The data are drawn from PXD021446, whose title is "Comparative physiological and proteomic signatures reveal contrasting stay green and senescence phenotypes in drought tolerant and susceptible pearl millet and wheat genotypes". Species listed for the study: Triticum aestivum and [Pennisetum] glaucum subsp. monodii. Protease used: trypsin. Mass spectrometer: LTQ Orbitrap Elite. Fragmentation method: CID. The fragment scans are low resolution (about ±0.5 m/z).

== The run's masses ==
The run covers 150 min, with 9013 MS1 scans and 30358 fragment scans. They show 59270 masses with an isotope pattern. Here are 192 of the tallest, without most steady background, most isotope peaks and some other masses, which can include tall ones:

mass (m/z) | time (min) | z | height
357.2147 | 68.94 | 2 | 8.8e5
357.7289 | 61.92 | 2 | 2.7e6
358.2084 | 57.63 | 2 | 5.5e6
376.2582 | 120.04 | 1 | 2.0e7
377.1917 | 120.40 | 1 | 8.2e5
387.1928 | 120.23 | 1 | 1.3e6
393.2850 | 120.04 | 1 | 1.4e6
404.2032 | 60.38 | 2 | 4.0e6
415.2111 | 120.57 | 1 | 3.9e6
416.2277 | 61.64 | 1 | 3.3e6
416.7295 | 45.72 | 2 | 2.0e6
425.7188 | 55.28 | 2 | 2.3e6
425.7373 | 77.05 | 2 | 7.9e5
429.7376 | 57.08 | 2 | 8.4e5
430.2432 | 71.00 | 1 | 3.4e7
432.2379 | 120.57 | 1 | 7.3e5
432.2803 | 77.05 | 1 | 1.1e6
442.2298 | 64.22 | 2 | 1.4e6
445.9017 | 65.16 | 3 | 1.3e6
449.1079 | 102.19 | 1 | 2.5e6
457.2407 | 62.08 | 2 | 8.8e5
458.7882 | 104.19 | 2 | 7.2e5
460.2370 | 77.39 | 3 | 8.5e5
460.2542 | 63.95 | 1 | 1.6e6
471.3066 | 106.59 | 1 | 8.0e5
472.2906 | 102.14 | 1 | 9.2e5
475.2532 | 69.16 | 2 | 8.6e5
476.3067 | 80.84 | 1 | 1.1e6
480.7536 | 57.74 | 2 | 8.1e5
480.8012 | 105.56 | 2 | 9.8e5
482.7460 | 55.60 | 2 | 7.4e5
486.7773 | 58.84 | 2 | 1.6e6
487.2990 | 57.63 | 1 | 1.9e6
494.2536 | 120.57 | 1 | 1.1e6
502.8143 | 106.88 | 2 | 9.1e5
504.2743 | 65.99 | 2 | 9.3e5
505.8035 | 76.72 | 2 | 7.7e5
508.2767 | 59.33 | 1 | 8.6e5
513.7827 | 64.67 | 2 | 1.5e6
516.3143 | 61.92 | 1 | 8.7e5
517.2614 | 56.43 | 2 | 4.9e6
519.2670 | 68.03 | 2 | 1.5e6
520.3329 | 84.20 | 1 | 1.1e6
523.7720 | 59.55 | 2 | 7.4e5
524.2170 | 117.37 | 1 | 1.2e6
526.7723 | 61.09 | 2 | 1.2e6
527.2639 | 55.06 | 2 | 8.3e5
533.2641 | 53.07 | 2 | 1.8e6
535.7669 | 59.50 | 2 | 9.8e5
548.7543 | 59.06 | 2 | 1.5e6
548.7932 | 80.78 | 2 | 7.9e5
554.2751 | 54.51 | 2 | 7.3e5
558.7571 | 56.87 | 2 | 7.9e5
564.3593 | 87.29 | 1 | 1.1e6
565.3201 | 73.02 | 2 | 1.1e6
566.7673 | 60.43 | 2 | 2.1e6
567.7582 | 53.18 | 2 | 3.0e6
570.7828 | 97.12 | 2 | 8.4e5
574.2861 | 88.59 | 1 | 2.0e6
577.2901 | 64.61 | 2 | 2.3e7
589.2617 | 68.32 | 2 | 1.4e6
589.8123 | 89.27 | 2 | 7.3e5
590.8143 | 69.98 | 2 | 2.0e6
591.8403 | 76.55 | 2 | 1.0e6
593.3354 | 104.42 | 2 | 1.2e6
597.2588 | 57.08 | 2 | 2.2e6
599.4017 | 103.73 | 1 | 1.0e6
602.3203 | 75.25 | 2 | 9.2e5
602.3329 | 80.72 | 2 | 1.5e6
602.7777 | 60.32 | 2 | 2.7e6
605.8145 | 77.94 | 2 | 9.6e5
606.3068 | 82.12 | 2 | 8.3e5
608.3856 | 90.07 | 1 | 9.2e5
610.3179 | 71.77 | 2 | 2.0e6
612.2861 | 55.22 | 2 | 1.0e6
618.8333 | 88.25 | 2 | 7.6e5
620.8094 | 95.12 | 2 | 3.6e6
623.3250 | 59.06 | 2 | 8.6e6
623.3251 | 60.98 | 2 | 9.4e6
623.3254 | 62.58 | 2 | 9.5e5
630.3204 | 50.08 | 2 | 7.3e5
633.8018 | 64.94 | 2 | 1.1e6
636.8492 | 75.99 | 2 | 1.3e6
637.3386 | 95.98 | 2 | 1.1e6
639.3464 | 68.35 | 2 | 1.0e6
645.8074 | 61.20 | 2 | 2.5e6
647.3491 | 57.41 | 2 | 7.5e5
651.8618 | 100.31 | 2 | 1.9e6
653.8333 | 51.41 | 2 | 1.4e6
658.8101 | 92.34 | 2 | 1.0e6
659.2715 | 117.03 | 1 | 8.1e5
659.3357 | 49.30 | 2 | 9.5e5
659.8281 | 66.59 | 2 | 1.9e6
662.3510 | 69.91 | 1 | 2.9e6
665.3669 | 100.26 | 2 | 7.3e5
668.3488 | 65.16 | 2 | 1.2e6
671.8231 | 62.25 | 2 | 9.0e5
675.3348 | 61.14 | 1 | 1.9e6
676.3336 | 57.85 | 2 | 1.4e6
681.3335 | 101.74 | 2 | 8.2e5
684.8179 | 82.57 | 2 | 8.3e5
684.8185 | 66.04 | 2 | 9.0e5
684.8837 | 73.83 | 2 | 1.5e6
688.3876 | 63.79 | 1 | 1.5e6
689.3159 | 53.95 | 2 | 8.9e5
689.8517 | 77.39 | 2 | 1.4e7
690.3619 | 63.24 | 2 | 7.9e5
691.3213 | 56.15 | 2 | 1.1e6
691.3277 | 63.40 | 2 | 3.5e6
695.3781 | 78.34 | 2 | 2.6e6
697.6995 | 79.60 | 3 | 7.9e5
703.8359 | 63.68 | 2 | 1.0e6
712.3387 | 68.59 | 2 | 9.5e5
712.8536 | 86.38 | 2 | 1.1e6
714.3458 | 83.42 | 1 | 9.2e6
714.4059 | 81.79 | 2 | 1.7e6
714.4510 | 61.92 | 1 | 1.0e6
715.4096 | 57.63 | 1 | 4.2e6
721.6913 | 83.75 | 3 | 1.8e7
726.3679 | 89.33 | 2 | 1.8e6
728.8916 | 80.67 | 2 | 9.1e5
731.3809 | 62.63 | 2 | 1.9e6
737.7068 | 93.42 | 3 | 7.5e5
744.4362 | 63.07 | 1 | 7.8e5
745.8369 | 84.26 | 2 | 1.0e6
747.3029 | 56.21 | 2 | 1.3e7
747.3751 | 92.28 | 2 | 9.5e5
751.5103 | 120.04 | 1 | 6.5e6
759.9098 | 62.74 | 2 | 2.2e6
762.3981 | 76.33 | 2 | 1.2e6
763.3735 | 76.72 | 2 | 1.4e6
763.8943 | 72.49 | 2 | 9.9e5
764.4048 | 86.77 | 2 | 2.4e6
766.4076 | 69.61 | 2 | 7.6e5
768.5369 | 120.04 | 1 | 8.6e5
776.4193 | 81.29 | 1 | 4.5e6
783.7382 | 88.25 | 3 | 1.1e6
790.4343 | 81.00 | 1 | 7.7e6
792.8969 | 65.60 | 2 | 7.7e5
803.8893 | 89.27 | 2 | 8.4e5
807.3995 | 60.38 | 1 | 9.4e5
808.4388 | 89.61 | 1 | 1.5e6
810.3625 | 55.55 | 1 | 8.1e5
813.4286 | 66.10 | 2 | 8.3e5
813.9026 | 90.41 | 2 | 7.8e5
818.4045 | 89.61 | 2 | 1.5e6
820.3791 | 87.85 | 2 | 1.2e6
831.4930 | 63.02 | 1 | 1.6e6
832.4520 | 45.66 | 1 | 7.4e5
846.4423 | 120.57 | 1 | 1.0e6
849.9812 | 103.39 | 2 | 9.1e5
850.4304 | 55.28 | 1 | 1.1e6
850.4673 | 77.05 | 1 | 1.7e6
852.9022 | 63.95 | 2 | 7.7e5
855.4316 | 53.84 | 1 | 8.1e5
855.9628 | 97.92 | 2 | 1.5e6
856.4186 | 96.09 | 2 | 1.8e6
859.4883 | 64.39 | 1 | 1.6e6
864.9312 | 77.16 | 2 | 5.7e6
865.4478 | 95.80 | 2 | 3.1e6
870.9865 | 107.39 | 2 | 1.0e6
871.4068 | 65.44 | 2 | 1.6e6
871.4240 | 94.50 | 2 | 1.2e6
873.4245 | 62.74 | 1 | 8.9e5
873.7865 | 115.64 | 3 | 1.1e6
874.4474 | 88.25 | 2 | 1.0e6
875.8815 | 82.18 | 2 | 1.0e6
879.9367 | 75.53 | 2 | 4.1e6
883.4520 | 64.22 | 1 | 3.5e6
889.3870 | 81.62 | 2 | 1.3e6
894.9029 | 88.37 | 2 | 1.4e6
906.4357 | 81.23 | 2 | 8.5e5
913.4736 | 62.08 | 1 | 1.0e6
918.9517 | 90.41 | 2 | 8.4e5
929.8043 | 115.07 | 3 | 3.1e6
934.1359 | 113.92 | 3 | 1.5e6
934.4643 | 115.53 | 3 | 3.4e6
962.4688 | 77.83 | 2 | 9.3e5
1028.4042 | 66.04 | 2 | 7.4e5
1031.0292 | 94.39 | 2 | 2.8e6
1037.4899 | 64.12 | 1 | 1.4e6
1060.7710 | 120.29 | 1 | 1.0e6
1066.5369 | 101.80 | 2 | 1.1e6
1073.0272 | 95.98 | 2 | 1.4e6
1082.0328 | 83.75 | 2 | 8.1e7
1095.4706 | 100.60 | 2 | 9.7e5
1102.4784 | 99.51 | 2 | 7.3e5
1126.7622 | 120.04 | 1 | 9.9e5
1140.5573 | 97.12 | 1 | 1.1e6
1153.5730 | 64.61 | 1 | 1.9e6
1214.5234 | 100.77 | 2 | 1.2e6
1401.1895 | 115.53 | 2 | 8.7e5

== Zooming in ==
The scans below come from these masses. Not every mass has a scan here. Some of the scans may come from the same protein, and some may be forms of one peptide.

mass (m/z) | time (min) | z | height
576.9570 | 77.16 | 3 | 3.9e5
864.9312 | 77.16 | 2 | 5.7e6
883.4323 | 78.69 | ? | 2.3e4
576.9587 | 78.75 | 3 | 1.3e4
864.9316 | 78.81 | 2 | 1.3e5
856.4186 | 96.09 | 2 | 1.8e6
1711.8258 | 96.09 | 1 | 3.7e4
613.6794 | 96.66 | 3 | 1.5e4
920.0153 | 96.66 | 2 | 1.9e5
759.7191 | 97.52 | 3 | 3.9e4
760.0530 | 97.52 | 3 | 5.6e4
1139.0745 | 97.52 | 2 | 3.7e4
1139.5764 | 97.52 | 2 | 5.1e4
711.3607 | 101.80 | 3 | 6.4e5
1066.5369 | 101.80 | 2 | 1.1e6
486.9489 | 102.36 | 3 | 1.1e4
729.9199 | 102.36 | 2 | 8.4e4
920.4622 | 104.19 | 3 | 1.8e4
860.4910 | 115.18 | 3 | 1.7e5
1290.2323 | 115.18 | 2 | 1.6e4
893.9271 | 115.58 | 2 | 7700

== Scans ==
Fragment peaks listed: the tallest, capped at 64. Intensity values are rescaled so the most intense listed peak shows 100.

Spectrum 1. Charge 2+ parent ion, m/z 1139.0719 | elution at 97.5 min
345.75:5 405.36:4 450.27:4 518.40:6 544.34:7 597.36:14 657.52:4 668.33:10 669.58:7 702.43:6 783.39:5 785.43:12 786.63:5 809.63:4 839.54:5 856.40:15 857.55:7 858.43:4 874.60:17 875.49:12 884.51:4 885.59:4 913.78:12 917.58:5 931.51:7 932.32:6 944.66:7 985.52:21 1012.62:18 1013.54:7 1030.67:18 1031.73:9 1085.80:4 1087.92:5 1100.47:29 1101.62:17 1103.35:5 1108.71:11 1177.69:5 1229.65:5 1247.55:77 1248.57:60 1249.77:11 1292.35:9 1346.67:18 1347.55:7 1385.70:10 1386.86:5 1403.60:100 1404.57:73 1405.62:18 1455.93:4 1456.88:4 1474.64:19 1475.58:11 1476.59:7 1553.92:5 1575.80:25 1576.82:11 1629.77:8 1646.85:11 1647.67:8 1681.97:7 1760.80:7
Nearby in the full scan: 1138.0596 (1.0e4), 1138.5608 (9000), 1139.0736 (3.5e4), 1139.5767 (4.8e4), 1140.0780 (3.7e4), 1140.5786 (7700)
Explained peaks: 518.40 (b4), 597.36 (y5), 668.33 (y6), 702.43 (b6), 783.39 (y7), 785.43 (b7-H2O), 856.40 (b8-H2O), 874.60 (b8), 875.49 (b8 13C), 884.51 (y8), 931.51 (b9), 944.66 (y18^2), 985.52 (y9), 1012.62 (b10-H2O), 1030.67 (b10), 1031.73 (b10 13C), 1100.47 (y10), 1101.62 (y10 13C), 1177.69 (b11), 1229.65 (y11-H2O), 1247.55 (y11), 1248.57 (y11 13C), 1346.67 (y12), 1347.55 (y12 13C), 1385.70 (y13-H2O), 1386.86 (y13-H2O 13C), 1403.60 (y13), 1404.57 (y13 13C), 1474.64 (y14), 1475.58 (y14 13C), 1575.80 (y15), 1576.82 (y15 13C), 1629.77 (y16-NH3), 1646.85 (y16), 1647.67 (y16 13C)
Top candidate: LLYQLATAGVFDTTDAGTTYR [99%]
Protein: a variant or close relative of O-methyltransferase ZRP4 (CFC21_090165, A0A9R1LDN0, Triticum aestivum)

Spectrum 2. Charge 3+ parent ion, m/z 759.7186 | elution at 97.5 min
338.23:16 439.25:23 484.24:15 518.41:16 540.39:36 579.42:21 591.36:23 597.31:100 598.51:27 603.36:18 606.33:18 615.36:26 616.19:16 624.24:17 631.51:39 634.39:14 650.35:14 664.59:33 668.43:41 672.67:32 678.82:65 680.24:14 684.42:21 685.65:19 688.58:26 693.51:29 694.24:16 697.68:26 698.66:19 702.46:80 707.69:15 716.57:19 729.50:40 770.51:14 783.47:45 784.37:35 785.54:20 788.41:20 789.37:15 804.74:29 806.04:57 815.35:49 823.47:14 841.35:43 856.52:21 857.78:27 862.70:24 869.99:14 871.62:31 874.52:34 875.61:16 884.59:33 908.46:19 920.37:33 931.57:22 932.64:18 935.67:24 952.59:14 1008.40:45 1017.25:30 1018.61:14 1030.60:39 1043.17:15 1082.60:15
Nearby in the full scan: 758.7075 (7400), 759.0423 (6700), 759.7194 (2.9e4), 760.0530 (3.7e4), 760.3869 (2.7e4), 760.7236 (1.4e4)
Same neutral mass as scan 1, in a different charge state and at about the same time. The peaks in common include that scan's b4, b8, b9, b10, y5, y6, y7 and y8.
Explained peaks: 338.23 (y2), 439.25 (y3), 518.41 (b4), 540.39 (y4), 597.31 (y5), 631.51 (b5), 668.43 (y6), 688.58 (b13-H2O^2), 697.68 (b13^2), 702.46 (b6 or y13^2), 783.47 (y7), 788.41 (y15^2), 841.35 (b16^2), 874.52 (b8), 875.61 (b8 13C), 884.59 (y8), 920.37 (b18^2), 931.57 (b9), 1030.60 (b10), 1043.17 (b20-H2O^2), 1082.60 (y20^2 or y10-H2O)
Top candidate: LLYQLATAGVFDTTDAGTTYR [99%]
Protein: a variant or close relative of O-methyltransferase ZRP4 (CFC21_090165, A0A9R1LDN0, Triticum aestivum)

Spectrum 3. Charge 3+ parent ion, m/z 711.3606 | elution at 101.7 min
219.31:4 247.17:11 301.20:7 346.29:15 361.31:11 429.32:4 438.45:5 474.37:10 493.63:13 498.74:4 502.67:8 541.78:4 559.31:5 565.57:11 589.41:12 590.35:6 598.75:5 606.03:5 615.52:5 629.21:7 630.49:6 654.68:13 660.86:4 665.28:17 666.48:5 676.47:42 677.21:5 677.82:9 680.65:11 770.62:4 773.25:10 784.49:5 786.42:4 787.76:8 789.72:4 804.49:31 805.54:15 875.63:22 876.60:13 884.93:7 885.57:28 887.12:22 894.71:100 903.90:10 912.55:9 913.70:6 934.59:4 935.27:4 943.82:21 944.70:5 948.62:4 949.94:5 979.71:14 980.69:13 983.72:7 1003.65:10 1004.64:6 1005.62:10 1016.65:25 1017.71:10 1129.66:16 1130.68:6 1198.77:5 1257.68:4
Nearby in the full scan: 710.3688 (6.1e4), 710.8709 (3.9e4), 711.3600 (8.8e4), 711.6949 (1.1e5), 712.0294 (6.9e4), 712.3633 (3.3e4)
Explained peaks: 219.31 (a2), 247.17 (b2), 346.29 (b3), 361.31 (y2), 438.45 (y7^2), 474.37 (y3), 565.57 (b10^2), 589.41 (y4), 590.35 (y4 13C), 615.52 (y10^2), 665.28 (b12^2), 676.47 (y5), 804.49 (y6), 805.54 (y6 13C), 875.63 (y7), 876.60 (y7 13C), 934.59 (y16-H2O^2), 943.82 (y16^2), 979.71 (b17^2), 1003.65 (y8), 1004.64 (y8 13C), 1016.65 (b9), 1017.71 (b9 13C), 1129.66 (b10), 1130.68 (b10 13C), 1257.68 (b11)
Top candidate: VFVPTDDELLQAQSDLWR [99%]
Protein: O-methyltransferase ZRP4 (CFC21_090165, A0A9R1LDN0, Triticum aestivum)

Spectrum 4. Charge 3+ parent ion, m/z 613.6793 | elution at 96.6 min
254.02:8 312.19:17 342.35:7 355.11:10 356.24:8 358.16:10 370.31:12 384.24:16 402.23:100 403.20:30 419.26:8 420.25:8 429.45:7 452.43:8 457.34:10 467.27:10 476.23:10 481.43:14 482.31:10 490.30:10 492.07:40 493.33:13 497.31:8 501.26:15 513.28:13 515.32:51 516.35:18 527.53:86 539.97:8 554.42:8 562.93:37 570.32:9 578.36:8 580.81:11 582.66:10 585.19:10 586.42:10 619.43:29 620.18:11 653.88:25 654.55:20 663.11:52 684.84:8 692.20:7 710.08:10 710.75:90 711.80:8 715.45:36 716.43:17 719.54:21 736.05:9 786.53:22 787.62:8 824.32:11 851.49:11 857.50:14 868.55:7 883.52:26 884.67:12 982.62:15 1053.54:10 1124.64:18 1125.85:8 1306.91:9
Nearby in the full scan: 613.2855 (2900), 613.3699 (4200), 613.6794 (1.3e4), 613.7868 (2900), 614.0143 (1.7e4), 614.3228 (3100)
Explained peaks: 370.31 (b5), 384.24 (y4-H2O), 402.23 (y4), 403.20 (y4 13C), 429.45 (y9^2), 457.34 (b6), 492.07 (b11^2), 497.31 (y5-H2O), 515.32 (y5), 516.35 (y5 13C), 527.53 (b12^2), 554.42 (b7), 562.93 (b13^2), 619.43 (b14^2), 653.88 (b15-H2O^2), 663.11 (b15^2), 692.20 (y14^2), 710.75 (b16-H2O^2), 715.45 (y7), 716.43 (y7 13C), 719.54 (b16^2), 786.53 (y8), 787.62 (y8 13C), 857.50 (y9), 883.52 (b10), 884.67 (b10 13C), 982.62 (b11), 1053.54 (b12), 1124.64 (b13)
Top candidate: LGGAASPSELVAALSLPASK [90%]
Protein: O-methyltransferase ZRP4 (CFC21_090165, A0A9R1LDN0, Triticum aestivum)

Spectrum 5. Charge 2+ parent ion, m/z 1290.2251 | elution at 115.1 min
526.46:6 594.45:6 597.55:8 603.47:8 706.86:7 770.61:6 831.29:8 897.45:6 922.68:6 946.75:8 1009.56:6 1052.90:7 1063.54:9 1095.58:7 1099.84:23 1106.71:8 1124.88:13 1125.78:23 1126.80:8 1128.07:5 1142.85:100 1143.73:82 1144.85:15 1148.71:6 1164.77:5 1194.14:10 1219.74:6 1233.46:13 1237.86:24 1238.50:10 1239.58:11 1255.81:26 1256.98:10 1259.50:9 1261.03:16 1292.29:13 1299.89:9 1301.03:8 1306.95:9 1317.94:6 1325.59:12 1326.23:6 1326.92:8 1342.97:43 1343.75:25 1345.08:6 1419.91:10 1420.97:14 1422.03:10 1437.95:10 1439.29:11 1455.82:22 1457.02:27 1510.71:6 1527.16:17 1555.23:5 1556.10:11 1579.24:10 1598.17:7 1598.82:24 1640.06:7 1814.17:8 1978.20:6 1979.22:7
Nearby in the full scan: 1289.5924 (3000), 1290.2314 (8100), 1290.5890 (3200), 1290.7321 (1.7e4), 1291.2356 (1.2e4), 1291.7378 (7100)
Explained peaks: 526.46 (a7), 603.47 (y5), 770.61 (b9), 1106.71 (b13-H2O), 1124.88 (b13 or y10-H2O), 1125.78 (y10-NH3), 1126.80 (y10-NH3 13C), 1142.85 (y10), 1143.73 (y10 13C), 1219.74 (b14-H2O), 1237.86 (b14), 1255.81 (y11), 1256.98 (y11 13C), 1306.95 (b15-H2O), 1342.97 (y12), 1419.91 (b16-H2O), 1437.95 (b16), 1455.82 (y13), 1527.16 (y14), 1598.17 (y15)
Top candidate: LGGAASPSELVAALSLPASK(carb)LPFLAR [30%]
Protein: O-methyltransferase ZRP4 (CFC21_090165, A0A9R1LDN0, Triticum aestivum), if the peptide is right

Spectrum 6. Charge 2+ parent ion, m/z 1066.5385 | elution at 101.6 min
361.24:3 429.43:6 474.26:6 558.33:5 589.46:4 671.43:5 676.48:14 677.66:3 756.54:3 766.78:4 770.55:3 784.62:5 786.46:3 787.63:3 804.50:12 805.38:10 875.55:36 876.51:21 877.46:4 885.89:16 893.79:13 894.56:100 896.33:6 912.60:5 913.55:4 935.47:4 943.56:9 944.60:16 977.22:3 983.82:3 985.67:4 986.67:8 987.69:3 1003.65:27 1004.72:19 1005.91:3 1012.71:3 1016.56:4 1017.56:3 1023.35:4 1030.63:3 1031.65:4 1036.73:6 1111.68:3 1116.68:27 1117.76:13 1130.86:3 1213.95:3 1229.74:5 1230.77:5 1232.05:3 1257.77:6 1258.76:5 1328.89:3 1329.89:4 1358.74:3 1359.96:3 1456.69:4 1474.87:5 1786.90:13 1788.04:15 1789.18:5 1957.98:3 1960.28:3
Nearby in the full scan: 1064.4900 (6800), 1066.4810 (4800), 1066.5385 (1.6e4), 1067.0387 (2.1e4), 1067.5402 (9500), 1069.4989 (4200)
The same neutral mass as scan 3, in a different charge state and at about the same time. Shared peaks include that scan's y2, y3, y4, y5, y6, y7, y8 and y16^2.
Explained peaks: 361.24 (y2), 474.26 (y3), 589.46 (y4), 676.48 (y5), 677.66 (y5 13C), 756.54 (b7-H2O), 786.46 (y6-H2O), 804.50 (y6), 875.55 (y7), 876.51 (y7 13C), 893.79 (y15^2), 943.56 (y16^2), 985.67 (y8-H2O), 986.67 (y8-NH3), 987.69 (y8-NH3 13C), 1003.65 (y8), 1004.72 (y8 13C), 1016.56 (b9), 1111.68 (b10-H2O), 1116.68 (y9), 1117.76 (y9 13C), 1257.77 (b11), 1258.76 (b11 13C), 1328.89 (b12), 1358.74 (y11), 1786.90 (y15), 1788.04 (y15 13C), 1957.98 (b17)
Top candidate: VFVPTDDELLQAQSDLWR [99%]
Protein: O-methyltransferase ZRP4 (CFC21_090165, A0A9R1LDN0, Triticum aestivum)

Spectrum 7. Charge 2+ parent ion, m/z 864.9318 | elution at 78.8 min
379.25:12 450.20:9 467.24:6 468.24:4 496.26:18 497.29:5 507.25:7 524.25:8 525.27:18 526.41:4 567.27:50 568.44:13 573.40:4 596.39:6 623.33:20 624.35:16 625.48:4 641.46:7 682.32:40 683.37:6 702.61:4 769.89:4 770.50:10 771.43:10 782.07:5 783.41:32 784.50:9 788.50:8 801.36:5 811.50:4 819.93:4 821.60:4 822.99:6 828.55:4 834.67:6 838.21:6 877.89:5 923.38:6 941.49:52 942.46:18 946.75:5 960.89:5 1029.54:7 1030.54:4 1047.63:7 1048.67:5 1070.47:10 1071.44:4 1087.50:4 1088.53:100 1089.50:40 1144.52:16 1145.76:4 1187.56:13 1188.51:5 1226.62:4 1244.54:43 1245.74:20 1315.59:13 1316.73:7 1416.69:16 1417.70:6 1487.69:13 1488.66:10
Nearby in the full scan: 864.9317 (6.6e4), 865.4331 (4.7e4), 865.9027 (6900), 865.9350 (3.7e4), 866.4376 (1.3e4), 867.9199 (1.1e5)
Explained peaks: 467.24 (b5-H2O), 496.26 (y4), 497.29 (y4 13C), 524.25 (b6-H2O), 525.27 (b6-NH3), 526.41 (b6-NH3 13C), 567.27 (y5), 568.44 (y5 13C), 623.33 (b7-H2O), 641.46 (b7), 682.32 (y6), 683.37 (y6 13C), 770.50 (b8-H2O), 771.43 (b8-NH3), 783.41 (y7), 784.50 (y7 13C), 788.50 (b8), 923.38 (y9-H2O), 941.49 (y9), 942.46 (y9 13C), 1029.54 (b11-H2O), 1047.63 (b11), 1048.67 (b11 13C), 1070.47 (y10-H2O), 1088.53 (y10), 1089.50 (y10 13C), 1144.52 (b12-H2O), 1187.56 (y11), 1188.51 (y11 13C), 1226.62 (y12-H2O), 1244.54 (y12), 1245.74 (y12 13C), 1315.59 (y13), 1316.73 (y13 13C), 1416.69 (y14), 1417.70 (y14 13C), 1487.69 (y15), 1488.66 (y15 13C)
Top candidate: QLATAGVFSATDAGTYR [99%]
Protein: O-methyltransferase ZRP4 (CFC21_090165, A0A9R1LDN0, Triticum aestivum)

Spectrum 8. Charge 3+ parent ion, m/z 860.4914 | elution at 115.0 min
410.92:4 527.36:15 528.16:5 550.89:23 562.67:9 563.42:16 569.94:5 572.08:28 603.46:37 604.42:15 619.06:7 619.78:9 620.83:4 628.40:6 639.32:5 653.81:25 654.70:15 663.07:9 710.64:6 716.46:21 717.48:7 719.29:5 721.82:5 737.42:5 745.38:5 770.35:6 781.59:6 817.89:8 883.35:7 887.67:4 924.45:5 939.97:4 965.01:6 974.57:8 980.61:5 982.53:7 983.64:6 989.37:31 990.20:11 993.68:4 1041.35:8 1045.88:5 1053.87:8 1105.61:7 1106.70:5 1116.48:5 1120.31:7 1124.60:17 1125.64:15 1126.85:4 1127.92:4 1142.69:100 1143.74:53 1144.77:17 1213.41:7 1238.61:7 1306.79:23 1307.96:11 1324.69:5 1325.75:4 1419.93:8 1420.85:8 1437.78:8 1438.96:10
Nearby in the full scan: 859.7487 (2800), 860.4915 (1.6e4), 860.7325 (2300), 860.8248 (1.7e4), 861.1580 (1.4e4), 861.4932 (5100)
Against scan 4, this peptide measures about 740.44 Da heavier. The peaks in common include scan 4's b10, b11, b13, b13^2, b14^2 and b15^2. Moved by the same mass: scan 4's y4 to 1142.69 (y10 here).
Explained peaks: 527.36 (b12^2 or y15-H2O^3), 562.67 (b13^2), 572.08 (y10^2), 603.46 (y5), 604.42 (y5 13C), 619.78 (b14^2), 628.40 (y11^2), 653.81 (b15-H2O^2), 663.07 (b15^2), 716.46 (y6), 717.48 (y6 13C), 770.35 (b9), 883.35 (b10), 887.67 (y7), 974.57 (y8), 982.53 (b11), 989.37 (b21^2), 1105.61 (y21^2), 1124.60 (b13), 1142.69 (y10), 1143.74 (y10 13C), 1306.79 (b15-H2O), 1307.96 (b15-H2O 13C), 1324.69 (b15), 1437.78 (b16), 1438.96 (y13-NH3)
Top candidate: LGGAASPSELVAALSLPASK(carb)LPFLAR [90%]
Protein: O-methyltransferase ZRP4 (CFC21_090165, A0A9R1LDN0, Triticum aestivum)

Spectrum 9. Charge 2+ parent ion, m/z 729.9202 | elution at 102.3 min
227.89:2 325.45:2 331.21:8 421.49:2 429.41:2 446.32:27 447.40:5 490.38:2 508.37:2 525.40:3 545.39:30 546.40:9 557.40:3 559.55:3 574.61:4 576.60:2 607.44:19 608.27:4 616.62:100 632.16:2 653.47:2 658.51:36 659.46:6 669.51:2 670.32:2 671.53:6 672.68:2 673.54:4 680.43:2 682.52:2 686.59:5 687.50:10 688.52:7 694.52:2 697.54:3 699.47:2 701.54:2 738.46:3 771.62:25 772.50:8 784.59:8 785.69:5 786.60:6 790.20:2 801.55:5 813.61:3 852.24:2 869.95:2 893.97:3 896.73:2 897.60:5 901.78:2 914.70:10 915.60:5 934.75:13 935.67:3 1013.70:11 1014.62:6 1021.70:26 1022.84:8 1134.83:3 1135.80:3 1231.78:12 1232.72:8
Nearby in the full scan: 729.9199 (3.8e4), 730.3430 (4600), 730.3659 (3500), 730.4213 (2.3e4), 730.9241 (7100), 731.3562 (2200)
Explained peaks: 331.21 (y3), 421.49 (b4-NH3), 446.32 (y4), 447.40 (y4 13C), 508.37 (b5-NH3), 525.40 (b5), 545.39 (y5), 546.40 (y5 13C), 607.44 (y11-H2O^2), 616.62 (y11^2), 658.51 (y6), 659.46 (y6 13C), 671.53 (b6-NH3), 672.68 (b6-NH3 13C), 673.54 (y12^2), 688.52 (b6), 771.62 (y7), 772.50 (y7 13C), 784.59 (b7-NH3), 785.69 (b7-NH3 13C), 801.55 (b7), 896.73 (b8-H2O), 897.60 (b8-NH3), 914.70 (b8), 915.60 (b8 13C), 934.75 (y8), 935.67 (y8 13C), 1013.70 (b9), 1014.62 (b9 13C), 1021.70 (y9), 1022.84 (y9 13C), 1134.83 (y10), 1231.78 (y11), 1232.72 (y11 13C)
Top candidate: LNPLSYLLVDGVR [99%]
Protein: O-methyltransferase ZRP4 (CFC21_090165, A0A9R1LDN0, Triticum aestivum)

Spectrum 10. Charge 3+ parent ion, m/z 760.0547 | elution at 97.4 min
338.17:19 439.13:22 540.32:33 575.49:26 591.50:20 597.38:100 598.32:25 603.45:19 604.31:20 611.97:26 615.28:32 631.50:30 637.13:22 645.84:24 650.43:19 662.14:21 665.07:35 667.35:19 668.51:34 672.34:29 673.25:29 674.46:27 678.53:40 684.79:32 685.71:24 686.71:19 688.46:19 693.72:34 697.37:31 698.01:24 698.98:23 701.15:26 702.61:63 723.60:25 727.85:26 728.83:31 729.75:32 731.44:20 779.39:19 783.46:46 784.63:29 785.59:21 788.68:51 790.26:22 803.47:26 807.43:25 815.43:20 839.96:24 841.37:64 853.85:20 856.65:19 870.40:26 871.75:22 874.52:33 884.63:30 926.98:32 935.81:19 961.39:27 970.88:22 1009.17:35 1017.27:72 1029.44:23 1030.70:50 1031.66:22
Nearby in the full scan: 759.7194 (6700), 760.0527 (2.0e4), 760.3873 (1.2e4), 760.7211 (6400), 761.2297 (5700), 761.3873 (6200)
Explained peaks: 338.17 (y2), 439.13 (y3), 540.32 (y4), 597.38 (y5), 598.32 (y5 13C), 631.50 (b5), 650.43 (y6-H2O), 668.51 (y6), 697.37 (b13^2), 702.61 (y13^2 or b6), 783.46 (y7), 784.63 (y7 13C), 788.68 (y15^2), 803.47 (b7), 841.37 (b16^2), 856.65 (b8-H2O), 874.52 (b8), 884.63 (y8), 970.88 (b19^2), 1030.70 (b10), 1031.66 (b10 13C)
Top candidate: LLYQLATAGVFDTTDAGTTYR as its M+1 isotope [99%]
Protein: a variant or close relative of O-methyltransferase ZRP4 (CFC21_090165, A0A9R1LDN0, Triticum aestivum)

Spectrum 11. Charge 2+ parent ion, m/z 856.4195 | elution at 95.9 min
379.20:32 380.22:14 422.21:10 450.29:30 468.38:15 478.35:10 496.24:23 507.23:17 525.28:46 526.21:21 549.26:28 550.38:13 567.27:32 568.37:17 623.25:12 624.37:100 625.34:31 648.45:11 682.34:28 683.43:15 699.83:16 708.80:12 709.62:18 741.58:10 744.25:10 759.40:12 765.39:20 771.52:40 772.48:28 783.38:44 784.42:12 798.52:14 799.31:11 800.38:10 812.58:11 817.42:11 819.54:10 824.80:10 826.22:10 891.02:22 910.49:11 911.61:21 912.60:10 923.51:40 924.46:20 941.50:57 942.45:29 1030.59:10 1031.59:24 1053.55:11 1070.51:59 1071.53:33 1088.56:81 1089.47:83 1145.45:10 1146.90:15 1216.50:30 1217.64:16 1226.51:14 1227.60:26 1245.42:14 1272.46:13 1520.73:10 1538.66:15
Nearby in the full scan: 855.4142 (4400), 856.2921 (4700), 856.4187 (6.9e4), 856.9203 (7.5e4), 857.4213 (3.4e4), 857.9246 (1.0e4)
Relative to scan 7, the neutral mass is about 17.02 Da lighter. The peaks in common include scan 7's y4, y5, y6, y7, y9 and y10. Moved by the same mass: scan 7's b7 to 624.37, b8 to 771.52, b11 to 1030.59.
Explained peaks: 379.20 (b4-H2O), 422.21 (y3-NH3), 450.29 (b5-H2O), 468.38 (b5), 496.24 (y4), 507.23 (b6-H2O), 525.28 (b6), 526.21 (b6 13C), 549.26 (y5-H2O), 550.38 (y5-H2O 13C), 567.27 (y5), 624.37 (b7), 625.34 (b7 13C), 682.34 (y6), 683.43 (y6 13C), 708.80 (y14^2), 765.39 (y7-H2O), 771.52 (b8), 783.38 (y7), 784.42 (y7 13C), 941.50 (y9), 942.45 (y9 13C), 1030.59 (b11), 1088.56 (y10), 1145.45 (b12), 1216.50 (b13), 1217.64 (b13 13C), 1227.60 (y12-NH3), 1520.73 (b16-NH3)
Top candidate: (pyro)-QLATAGVFSATDAGTYR [99%]
Protein: O-methyltransferase ZRP4 (CFC21_090165, A0A9R1LDN0, Triticum aestivum)

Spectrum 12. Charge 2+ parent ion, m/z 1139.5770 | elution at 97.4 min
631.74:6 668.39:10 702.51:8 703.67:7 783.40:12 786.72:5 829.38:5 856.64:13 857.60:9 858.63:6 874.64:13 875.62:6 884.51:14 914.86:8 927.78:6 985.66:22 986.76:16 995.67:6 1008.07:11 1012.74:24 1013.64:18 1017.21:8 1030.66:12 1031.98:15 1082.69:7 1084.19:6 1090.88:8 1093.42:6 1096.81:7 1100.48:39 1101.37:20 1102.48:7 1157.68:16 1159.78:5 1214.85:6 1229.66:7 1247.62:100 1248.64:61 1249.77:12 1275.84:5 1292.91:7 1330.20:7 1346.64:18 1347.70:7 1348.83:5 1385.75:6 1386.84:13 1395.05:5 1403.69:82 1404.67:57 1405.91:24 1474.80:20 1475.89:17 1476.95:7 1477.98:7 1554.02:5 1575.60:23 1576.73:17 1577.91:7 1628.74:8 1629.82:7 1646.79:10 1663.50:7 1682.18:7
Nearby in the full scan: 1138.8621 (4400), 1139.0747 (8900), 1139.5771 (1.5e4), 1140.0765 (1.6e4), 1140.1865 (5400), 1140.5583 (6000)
Explained peaks: 668.39 (y6), 702.51 (b6), 783.40 (y7), 856.64 (b8-H2O), 874.64 (b8), 875.62 (b8 13C), 884.51 (y8), 985.66 (y9), 986.76 (y9 13C), 1012.74 (b10-H2O), 1017.21 (y19-H2O^2), 1030.66 (b10), 1100.48 (y10), 1101.37 (y10 13C), 1159.78 (b11-H2O), 1229.66 (y11-H2O), 1247.62 (y11), 1248.64 (y11 13C), 1275.84 (b12-NH3), 1346.64 (y12), 1347.70 (y12 13C), 1385.75 (y13-H2O), 1403.69 (y13), 1404.67 (y13 13C), 1474.80 (y14), 1475.89 (y14 13C), 1628.74 (y16-H2O), 1646.79 (y16)
Top candidate: LLYQLATAGVFDTTDAGTTYR as its M+1 isotope [99%]
Protein: a variant or close relative of O-methyltransferase ZRP4 (CFC21_090165, A0A9R1LDN0, Triticum aestivum)

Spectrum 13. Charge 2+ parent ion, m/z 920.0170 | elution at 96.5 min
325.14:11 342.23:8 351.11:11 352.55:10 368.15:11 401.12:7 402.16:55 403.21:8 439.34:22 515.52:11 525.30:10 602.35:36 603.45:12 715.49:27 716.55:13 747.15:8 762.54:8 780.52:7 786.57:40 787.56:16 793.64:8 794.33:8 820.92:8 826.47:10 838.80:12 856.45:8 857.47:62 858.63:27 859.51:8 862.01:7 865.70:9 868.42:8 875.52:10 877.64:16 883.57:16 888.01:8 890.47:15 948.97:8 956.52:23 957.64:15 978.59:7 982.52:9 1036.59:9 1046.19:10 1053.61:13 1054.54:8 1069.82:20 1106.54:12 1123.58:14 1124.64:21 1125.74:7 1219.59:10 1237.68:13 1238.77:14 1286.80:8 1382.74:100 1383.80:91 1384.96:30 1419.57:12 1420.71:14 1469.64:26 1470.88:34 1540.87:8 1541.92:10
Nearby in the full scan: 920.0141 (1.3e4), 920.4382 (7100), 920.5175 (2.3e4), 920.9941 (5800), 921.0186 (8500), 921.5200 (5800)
Same neutral mass as scan 4, in a different charge state and at about the same time. The peaks in common include scan 4's b11, b12, b13, y4, y5, y7, y8 and y9.
Explained peaks: 342.23 (a5), 402.16 (y4), 403.21 (y4 13C), 439.34 (b6-H2O), 515.52 (y5), 602.35 (y6), 603.45 (y6 13C), 715.49 (y7), 716.55 (y7 13C), 786.57 (y8), 787.56 (y8 13C), 857.47 (y9), 858.63 (y9 13C), 883.57 (b10), 956.52 (y10), 957.64 (y10 13C), 982.52 (b11), 1053.61 (b12), 1054.54 (b12 13C), 1069.82 (y11), 1106.54 (b13-H2O), 1124.64 (b13), 1125.74 (b13 13C), 1219.59 (b14-H2O), 1237.68 (b14), 1382.74 (y14), 1383.80 (y14 13C), 1469.64 (y15), 1540.87 (y16), 1541.92 (y16 13C)
Top candidate: LGGAASPSELVAALSLPASK [99%]
Protein: O-methyltransferase ZRP4 (CFC21_090165, A0A9R1LDN0, Triticum aestivum)

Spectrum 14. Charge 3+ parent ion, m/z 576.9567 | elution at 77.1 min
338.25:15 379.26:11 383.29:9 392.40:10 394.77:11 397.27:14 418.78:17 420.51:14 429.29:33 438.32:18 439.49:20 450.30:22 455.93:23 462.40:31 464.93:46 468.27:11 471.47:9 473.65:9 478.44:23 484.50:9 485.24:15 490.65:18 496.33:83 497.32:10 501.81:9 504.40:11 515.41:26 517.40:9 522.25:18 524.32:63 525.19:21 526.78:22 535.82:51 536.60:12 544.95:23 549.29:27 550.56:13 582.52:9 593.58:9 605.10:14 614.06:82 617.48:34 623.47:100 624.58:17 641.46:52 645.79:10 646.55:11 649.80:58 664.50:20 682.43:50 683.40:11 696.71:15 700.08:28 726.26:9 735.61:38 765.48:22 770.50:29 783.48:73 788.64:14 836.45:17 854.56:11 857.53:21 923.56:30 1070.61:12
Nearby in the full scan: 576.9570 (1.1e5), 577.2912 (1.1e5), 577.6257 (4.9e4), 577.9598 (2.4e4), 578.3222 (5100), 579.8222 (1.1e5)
Same neutral mass as scan 7, in a different charge state, but 2 min earlier. The peaks in common include that scan's b7, b8, y4, y6 and y7.
Explained peaks: 338.25 (y2), 392.40 (y7^2), 394.77 (b8^2), 397.27 (b4-NH3), 429.29 (b9-H2O^2), 438.32 (b9^2), 439.49 (y3), 464.93 (b10-H2O^2), 471.47 (y9^2), 485.24 (b5), 496.33 (y4), 497.32 (y4 13C), 524.32 (b11^2), 544.95 (y10^2), 617.48 (b13^2), 641.46 (b7), 682.43 (y6), 683.40 (y6 13C), 696.71 (b15^2), 765.48 (y7-H2O), 783.48 (y7), 788.64 (b8), 854.56 (y8)
Top candidate: QLATAGVFSATDAGTYR [99%]
Protein: O-methyltransferase ZRP4 (CFC21_090165, A0A9R1LDN0, Triticum aestivum)

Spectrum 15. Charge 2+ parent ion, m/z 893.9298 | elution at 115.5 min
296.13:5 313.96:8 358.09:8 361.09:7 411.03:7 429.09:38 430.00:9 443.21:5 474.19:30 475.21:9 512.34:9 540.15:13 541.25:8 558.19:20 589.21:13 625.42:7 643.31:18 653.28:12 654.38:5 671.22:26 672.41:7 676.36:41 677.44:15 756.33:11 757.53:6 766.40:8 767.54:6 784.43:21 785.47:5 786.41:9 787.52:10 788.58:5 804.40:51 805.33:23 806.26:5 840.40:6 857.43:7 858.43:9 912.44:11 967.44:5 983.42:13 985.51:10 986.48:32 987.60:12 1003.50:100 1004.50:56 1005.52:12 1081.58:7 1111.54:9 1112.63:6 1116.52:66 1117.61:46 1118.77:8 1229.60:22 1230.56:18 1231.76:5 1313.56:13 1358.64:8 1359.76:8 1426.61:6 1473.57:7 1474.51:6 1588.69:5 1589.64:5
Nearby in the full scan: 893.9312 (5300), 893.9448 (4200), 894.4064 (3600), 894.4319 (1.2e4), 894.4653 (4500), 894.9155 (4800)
Compared with scan 3, this peptide measures about 345.21 Da lighter. The peaks in common include scan 3's y2, y3, y4, y5, y6 and y8. Moved by the same mass: that scan's b9 to 671.22 (b6 here), b10 to 784.43 (b7 here), b11 to 912.44 (b8 here).
Explained peaks: 296.13 (b3-H2O), 313.96 (b3), 361.09 (y2), 411.03 (b4-H2O), 429.09 (b4), 430.00 (b4 13C), 474.19 (y3), 475.21 (y3 13C), 540.15 (b5-H2O), 558.19 (b5), 589.21 (y4), 643.31 (a6), 653.28 (b6-H2O), 654.38 (b6-H2O 13C), 671.22 (b6), 672.41 (b6 13C), 676.36 (y5), 677.44 (y5 13C), 756.33 (a7), 766.40 (b7-H2O), 784.43 (b7), 785.47 (b7 13C), 804.40 (y6), 805.33 (y6 13C), 857.43 (y7-H2O), 858.43 (y7-NH3), 912.44 (b8), 983.42 (b9), 985.51 (y8-H2O), 1003.50 (y8), 1004.50 (y8 13C), 1111.54 (b10), 1112.63 (b10 13C), 1116.52 (y9), 1117.61 (y9 13C), 1229.60 (y10), 1230.56 (y10 13C), 1313.56 (b12), 1358.64 (y11), 1359.76 (y11 13C), 1426.61 (b13), 1473.57 (y12), 1474.51 (y12 13C), 1588.69 (y13), 1589.64 (y13 13C)
Top candidate: PTDDELLQAQSDLWR [90%]
Protein: O-methyltransferase ZRP4 (CFC21_090165, A0A9R1LDN0, Triticum aestivum)

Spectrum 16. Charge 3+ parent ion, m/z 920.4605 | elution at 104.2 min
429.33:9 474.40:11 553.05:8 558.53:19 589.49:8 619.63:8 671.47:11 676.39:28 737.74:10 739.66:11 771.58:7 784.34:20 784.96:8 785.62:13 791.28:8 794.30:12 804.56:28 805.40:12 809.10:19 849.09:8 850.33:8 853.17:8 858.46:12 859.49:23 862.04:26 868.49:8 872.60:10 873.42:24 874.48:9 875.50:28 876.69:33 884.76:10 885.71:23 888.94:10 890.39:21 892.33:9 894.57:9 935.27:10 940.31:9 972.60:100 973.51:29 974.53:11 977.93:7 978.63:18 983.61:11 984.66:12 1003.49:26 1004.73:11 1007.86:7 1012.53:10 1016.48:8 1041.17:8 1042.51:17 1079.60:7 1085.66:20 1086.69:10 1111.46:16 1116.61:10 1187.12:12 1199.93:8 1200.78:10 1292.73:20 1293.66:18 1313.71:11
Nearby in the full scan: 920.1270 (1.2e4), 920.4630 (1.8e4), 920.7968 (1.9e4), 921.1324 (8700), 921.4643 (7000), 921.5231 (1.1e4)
Against scan 6, this peptide measures about 627.30 Da heavier. Recurring here: scan 6's y3, y4, y5, y6, y7, y8 and y9.
Explained peaks: 474.40 (y3), 589.49 (y4), 676.39 (y5), 737.74 (y12^2), 804.56 (y6), 805.40 (y6 13C), 858.46 (y7-NH3), 875.50 (y7), 978.63 (b18^2), 1003.49 (y8), 1042.51 (b19^2), 1116.61 (y9)
Top candidate: AGQAEK(carb)VFVPTDDELLQAQSDLWR [75%] or (carb)-AGQAEKVFVPTDDELLQAQSDLWR [15%]
These differ only in where the modification sits.
Protein: O-methyltransferase ZRP4 (CFC21_090165, A0A9R1LDN0, Triticum aestivum)

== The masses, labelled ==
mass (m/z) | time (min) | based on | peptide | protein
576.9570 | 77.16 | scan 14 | QLATAGVFSATDAGTYR | O-methyltransferase ZRP4 (A0A9R1LDN0)
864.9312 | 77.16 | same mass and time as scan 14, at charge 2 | QLATAGVFSATDAGTYR | O-methyltransferase ZRP4 (A0A9R1LDN0)
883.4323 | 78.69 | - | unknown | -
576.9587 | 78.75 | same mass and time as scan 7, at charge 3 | QLATAGVFSATDAGTYR | O-methyltransferase ZRP4 (A0A9R1LDN0)
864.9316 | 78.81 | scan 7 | QLATAGVFSATDAGTYR | O-methyltransferase ZRP4 (A0A9R1LDN0)
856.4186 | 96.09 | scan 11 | (pyro)-QLATAGVFSATDAGTYR | O-methyltransferase ZRP4 (A0A9R1LDN0)
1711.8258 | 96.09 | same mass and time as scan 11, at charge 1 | (pyro)-QLATAGVFSATDAGTYR | O-methyltransferase ZRP4 (A0A9R1LDN0)
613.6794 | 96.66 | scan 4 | LGGAASPSELVAALSLPASK | O-methyltransferase ZRP4 (A0A9R1LDN0)
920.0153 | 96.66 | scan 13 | LGGAASPSELVAALSLPASK | O-methyltransferase ZRP4 (A0A9R1LDN0)
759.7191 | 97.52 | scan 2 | LLYQLATAGVFDTTDAGTTYR | a variant or close relative of O-methyltransferase ZRP4 (A0A9R1LDN0)
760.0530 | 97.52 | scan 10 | LLYQLATAGVFDTTDAGTTYR as its M+1 isotope | a variant or close relative of O-methyltransferase ZRP4 (A0A9R1LDN0)
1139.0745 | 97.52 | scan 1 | LLYQLATAGVFDTTDAGTTYR | a variant or close relative of O-methyltransferase ZRP4 (A0A9R1LDN0)
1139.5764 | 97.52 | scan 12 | LLYQLATAGVFDTTDAGTTYR as its M+1 isotope | a variant or close relative of O-methyltransferase ZRP4 (A0A9R1LDN0)
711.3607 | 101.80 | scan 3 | VFVPTDDELLQAQSDLWR | O-methyltransferase ZRP4 (A0A9R1LDN0)
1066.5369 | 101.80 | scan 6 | VFVPTDDELLQAQSDLWR | O-methyltransferase ZRP4 (A0A9R1LDN0)
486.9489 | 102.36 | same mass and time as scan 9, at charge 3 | LNPLSYLLVDGVR | O-methyltransferase ZRP4 (A0A9R1LDN0)
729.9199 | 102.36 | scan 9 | LNPLSYLLVDGVR | O-methyltransferase ZRP4 (A0A9R1LDN0)
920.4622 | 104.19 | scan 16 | AGQAEK(carb)VFVPTDDELLQAQSDLWR (site uncertain) | O-methyltransferase ZRP4 (A0A9R1LDN0)
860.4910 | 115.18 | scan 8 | LGGAASPSELVAALSLPASK(carb)LPFLAR | O-methyltransferase ZRP4 (A0A9R1LDN0)
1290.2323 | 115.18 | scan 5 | LGGAASPSELVAALSLPASK(carb)LPFLAR (only a guess) | O-methyltransferase ZRP4 (A0A9R1LDN0), if the peptide is right
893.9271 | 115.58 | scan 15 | PTDDELLQAQSDLWR | O-methyltransferase ZRP4 (A0A9R1LDN0)

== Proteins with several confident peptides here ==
- Scans 1, 2, 3, 4, 6, 7, 8, 9, 10, 11, 12, 13, 14, 15 and 16: 8 peptides of O-methyltransferase ZRP4 (CFC21_090165, A0A9R1LDN0, Triticum aestivum) or of its close relatives. Scan 5 may belong here too.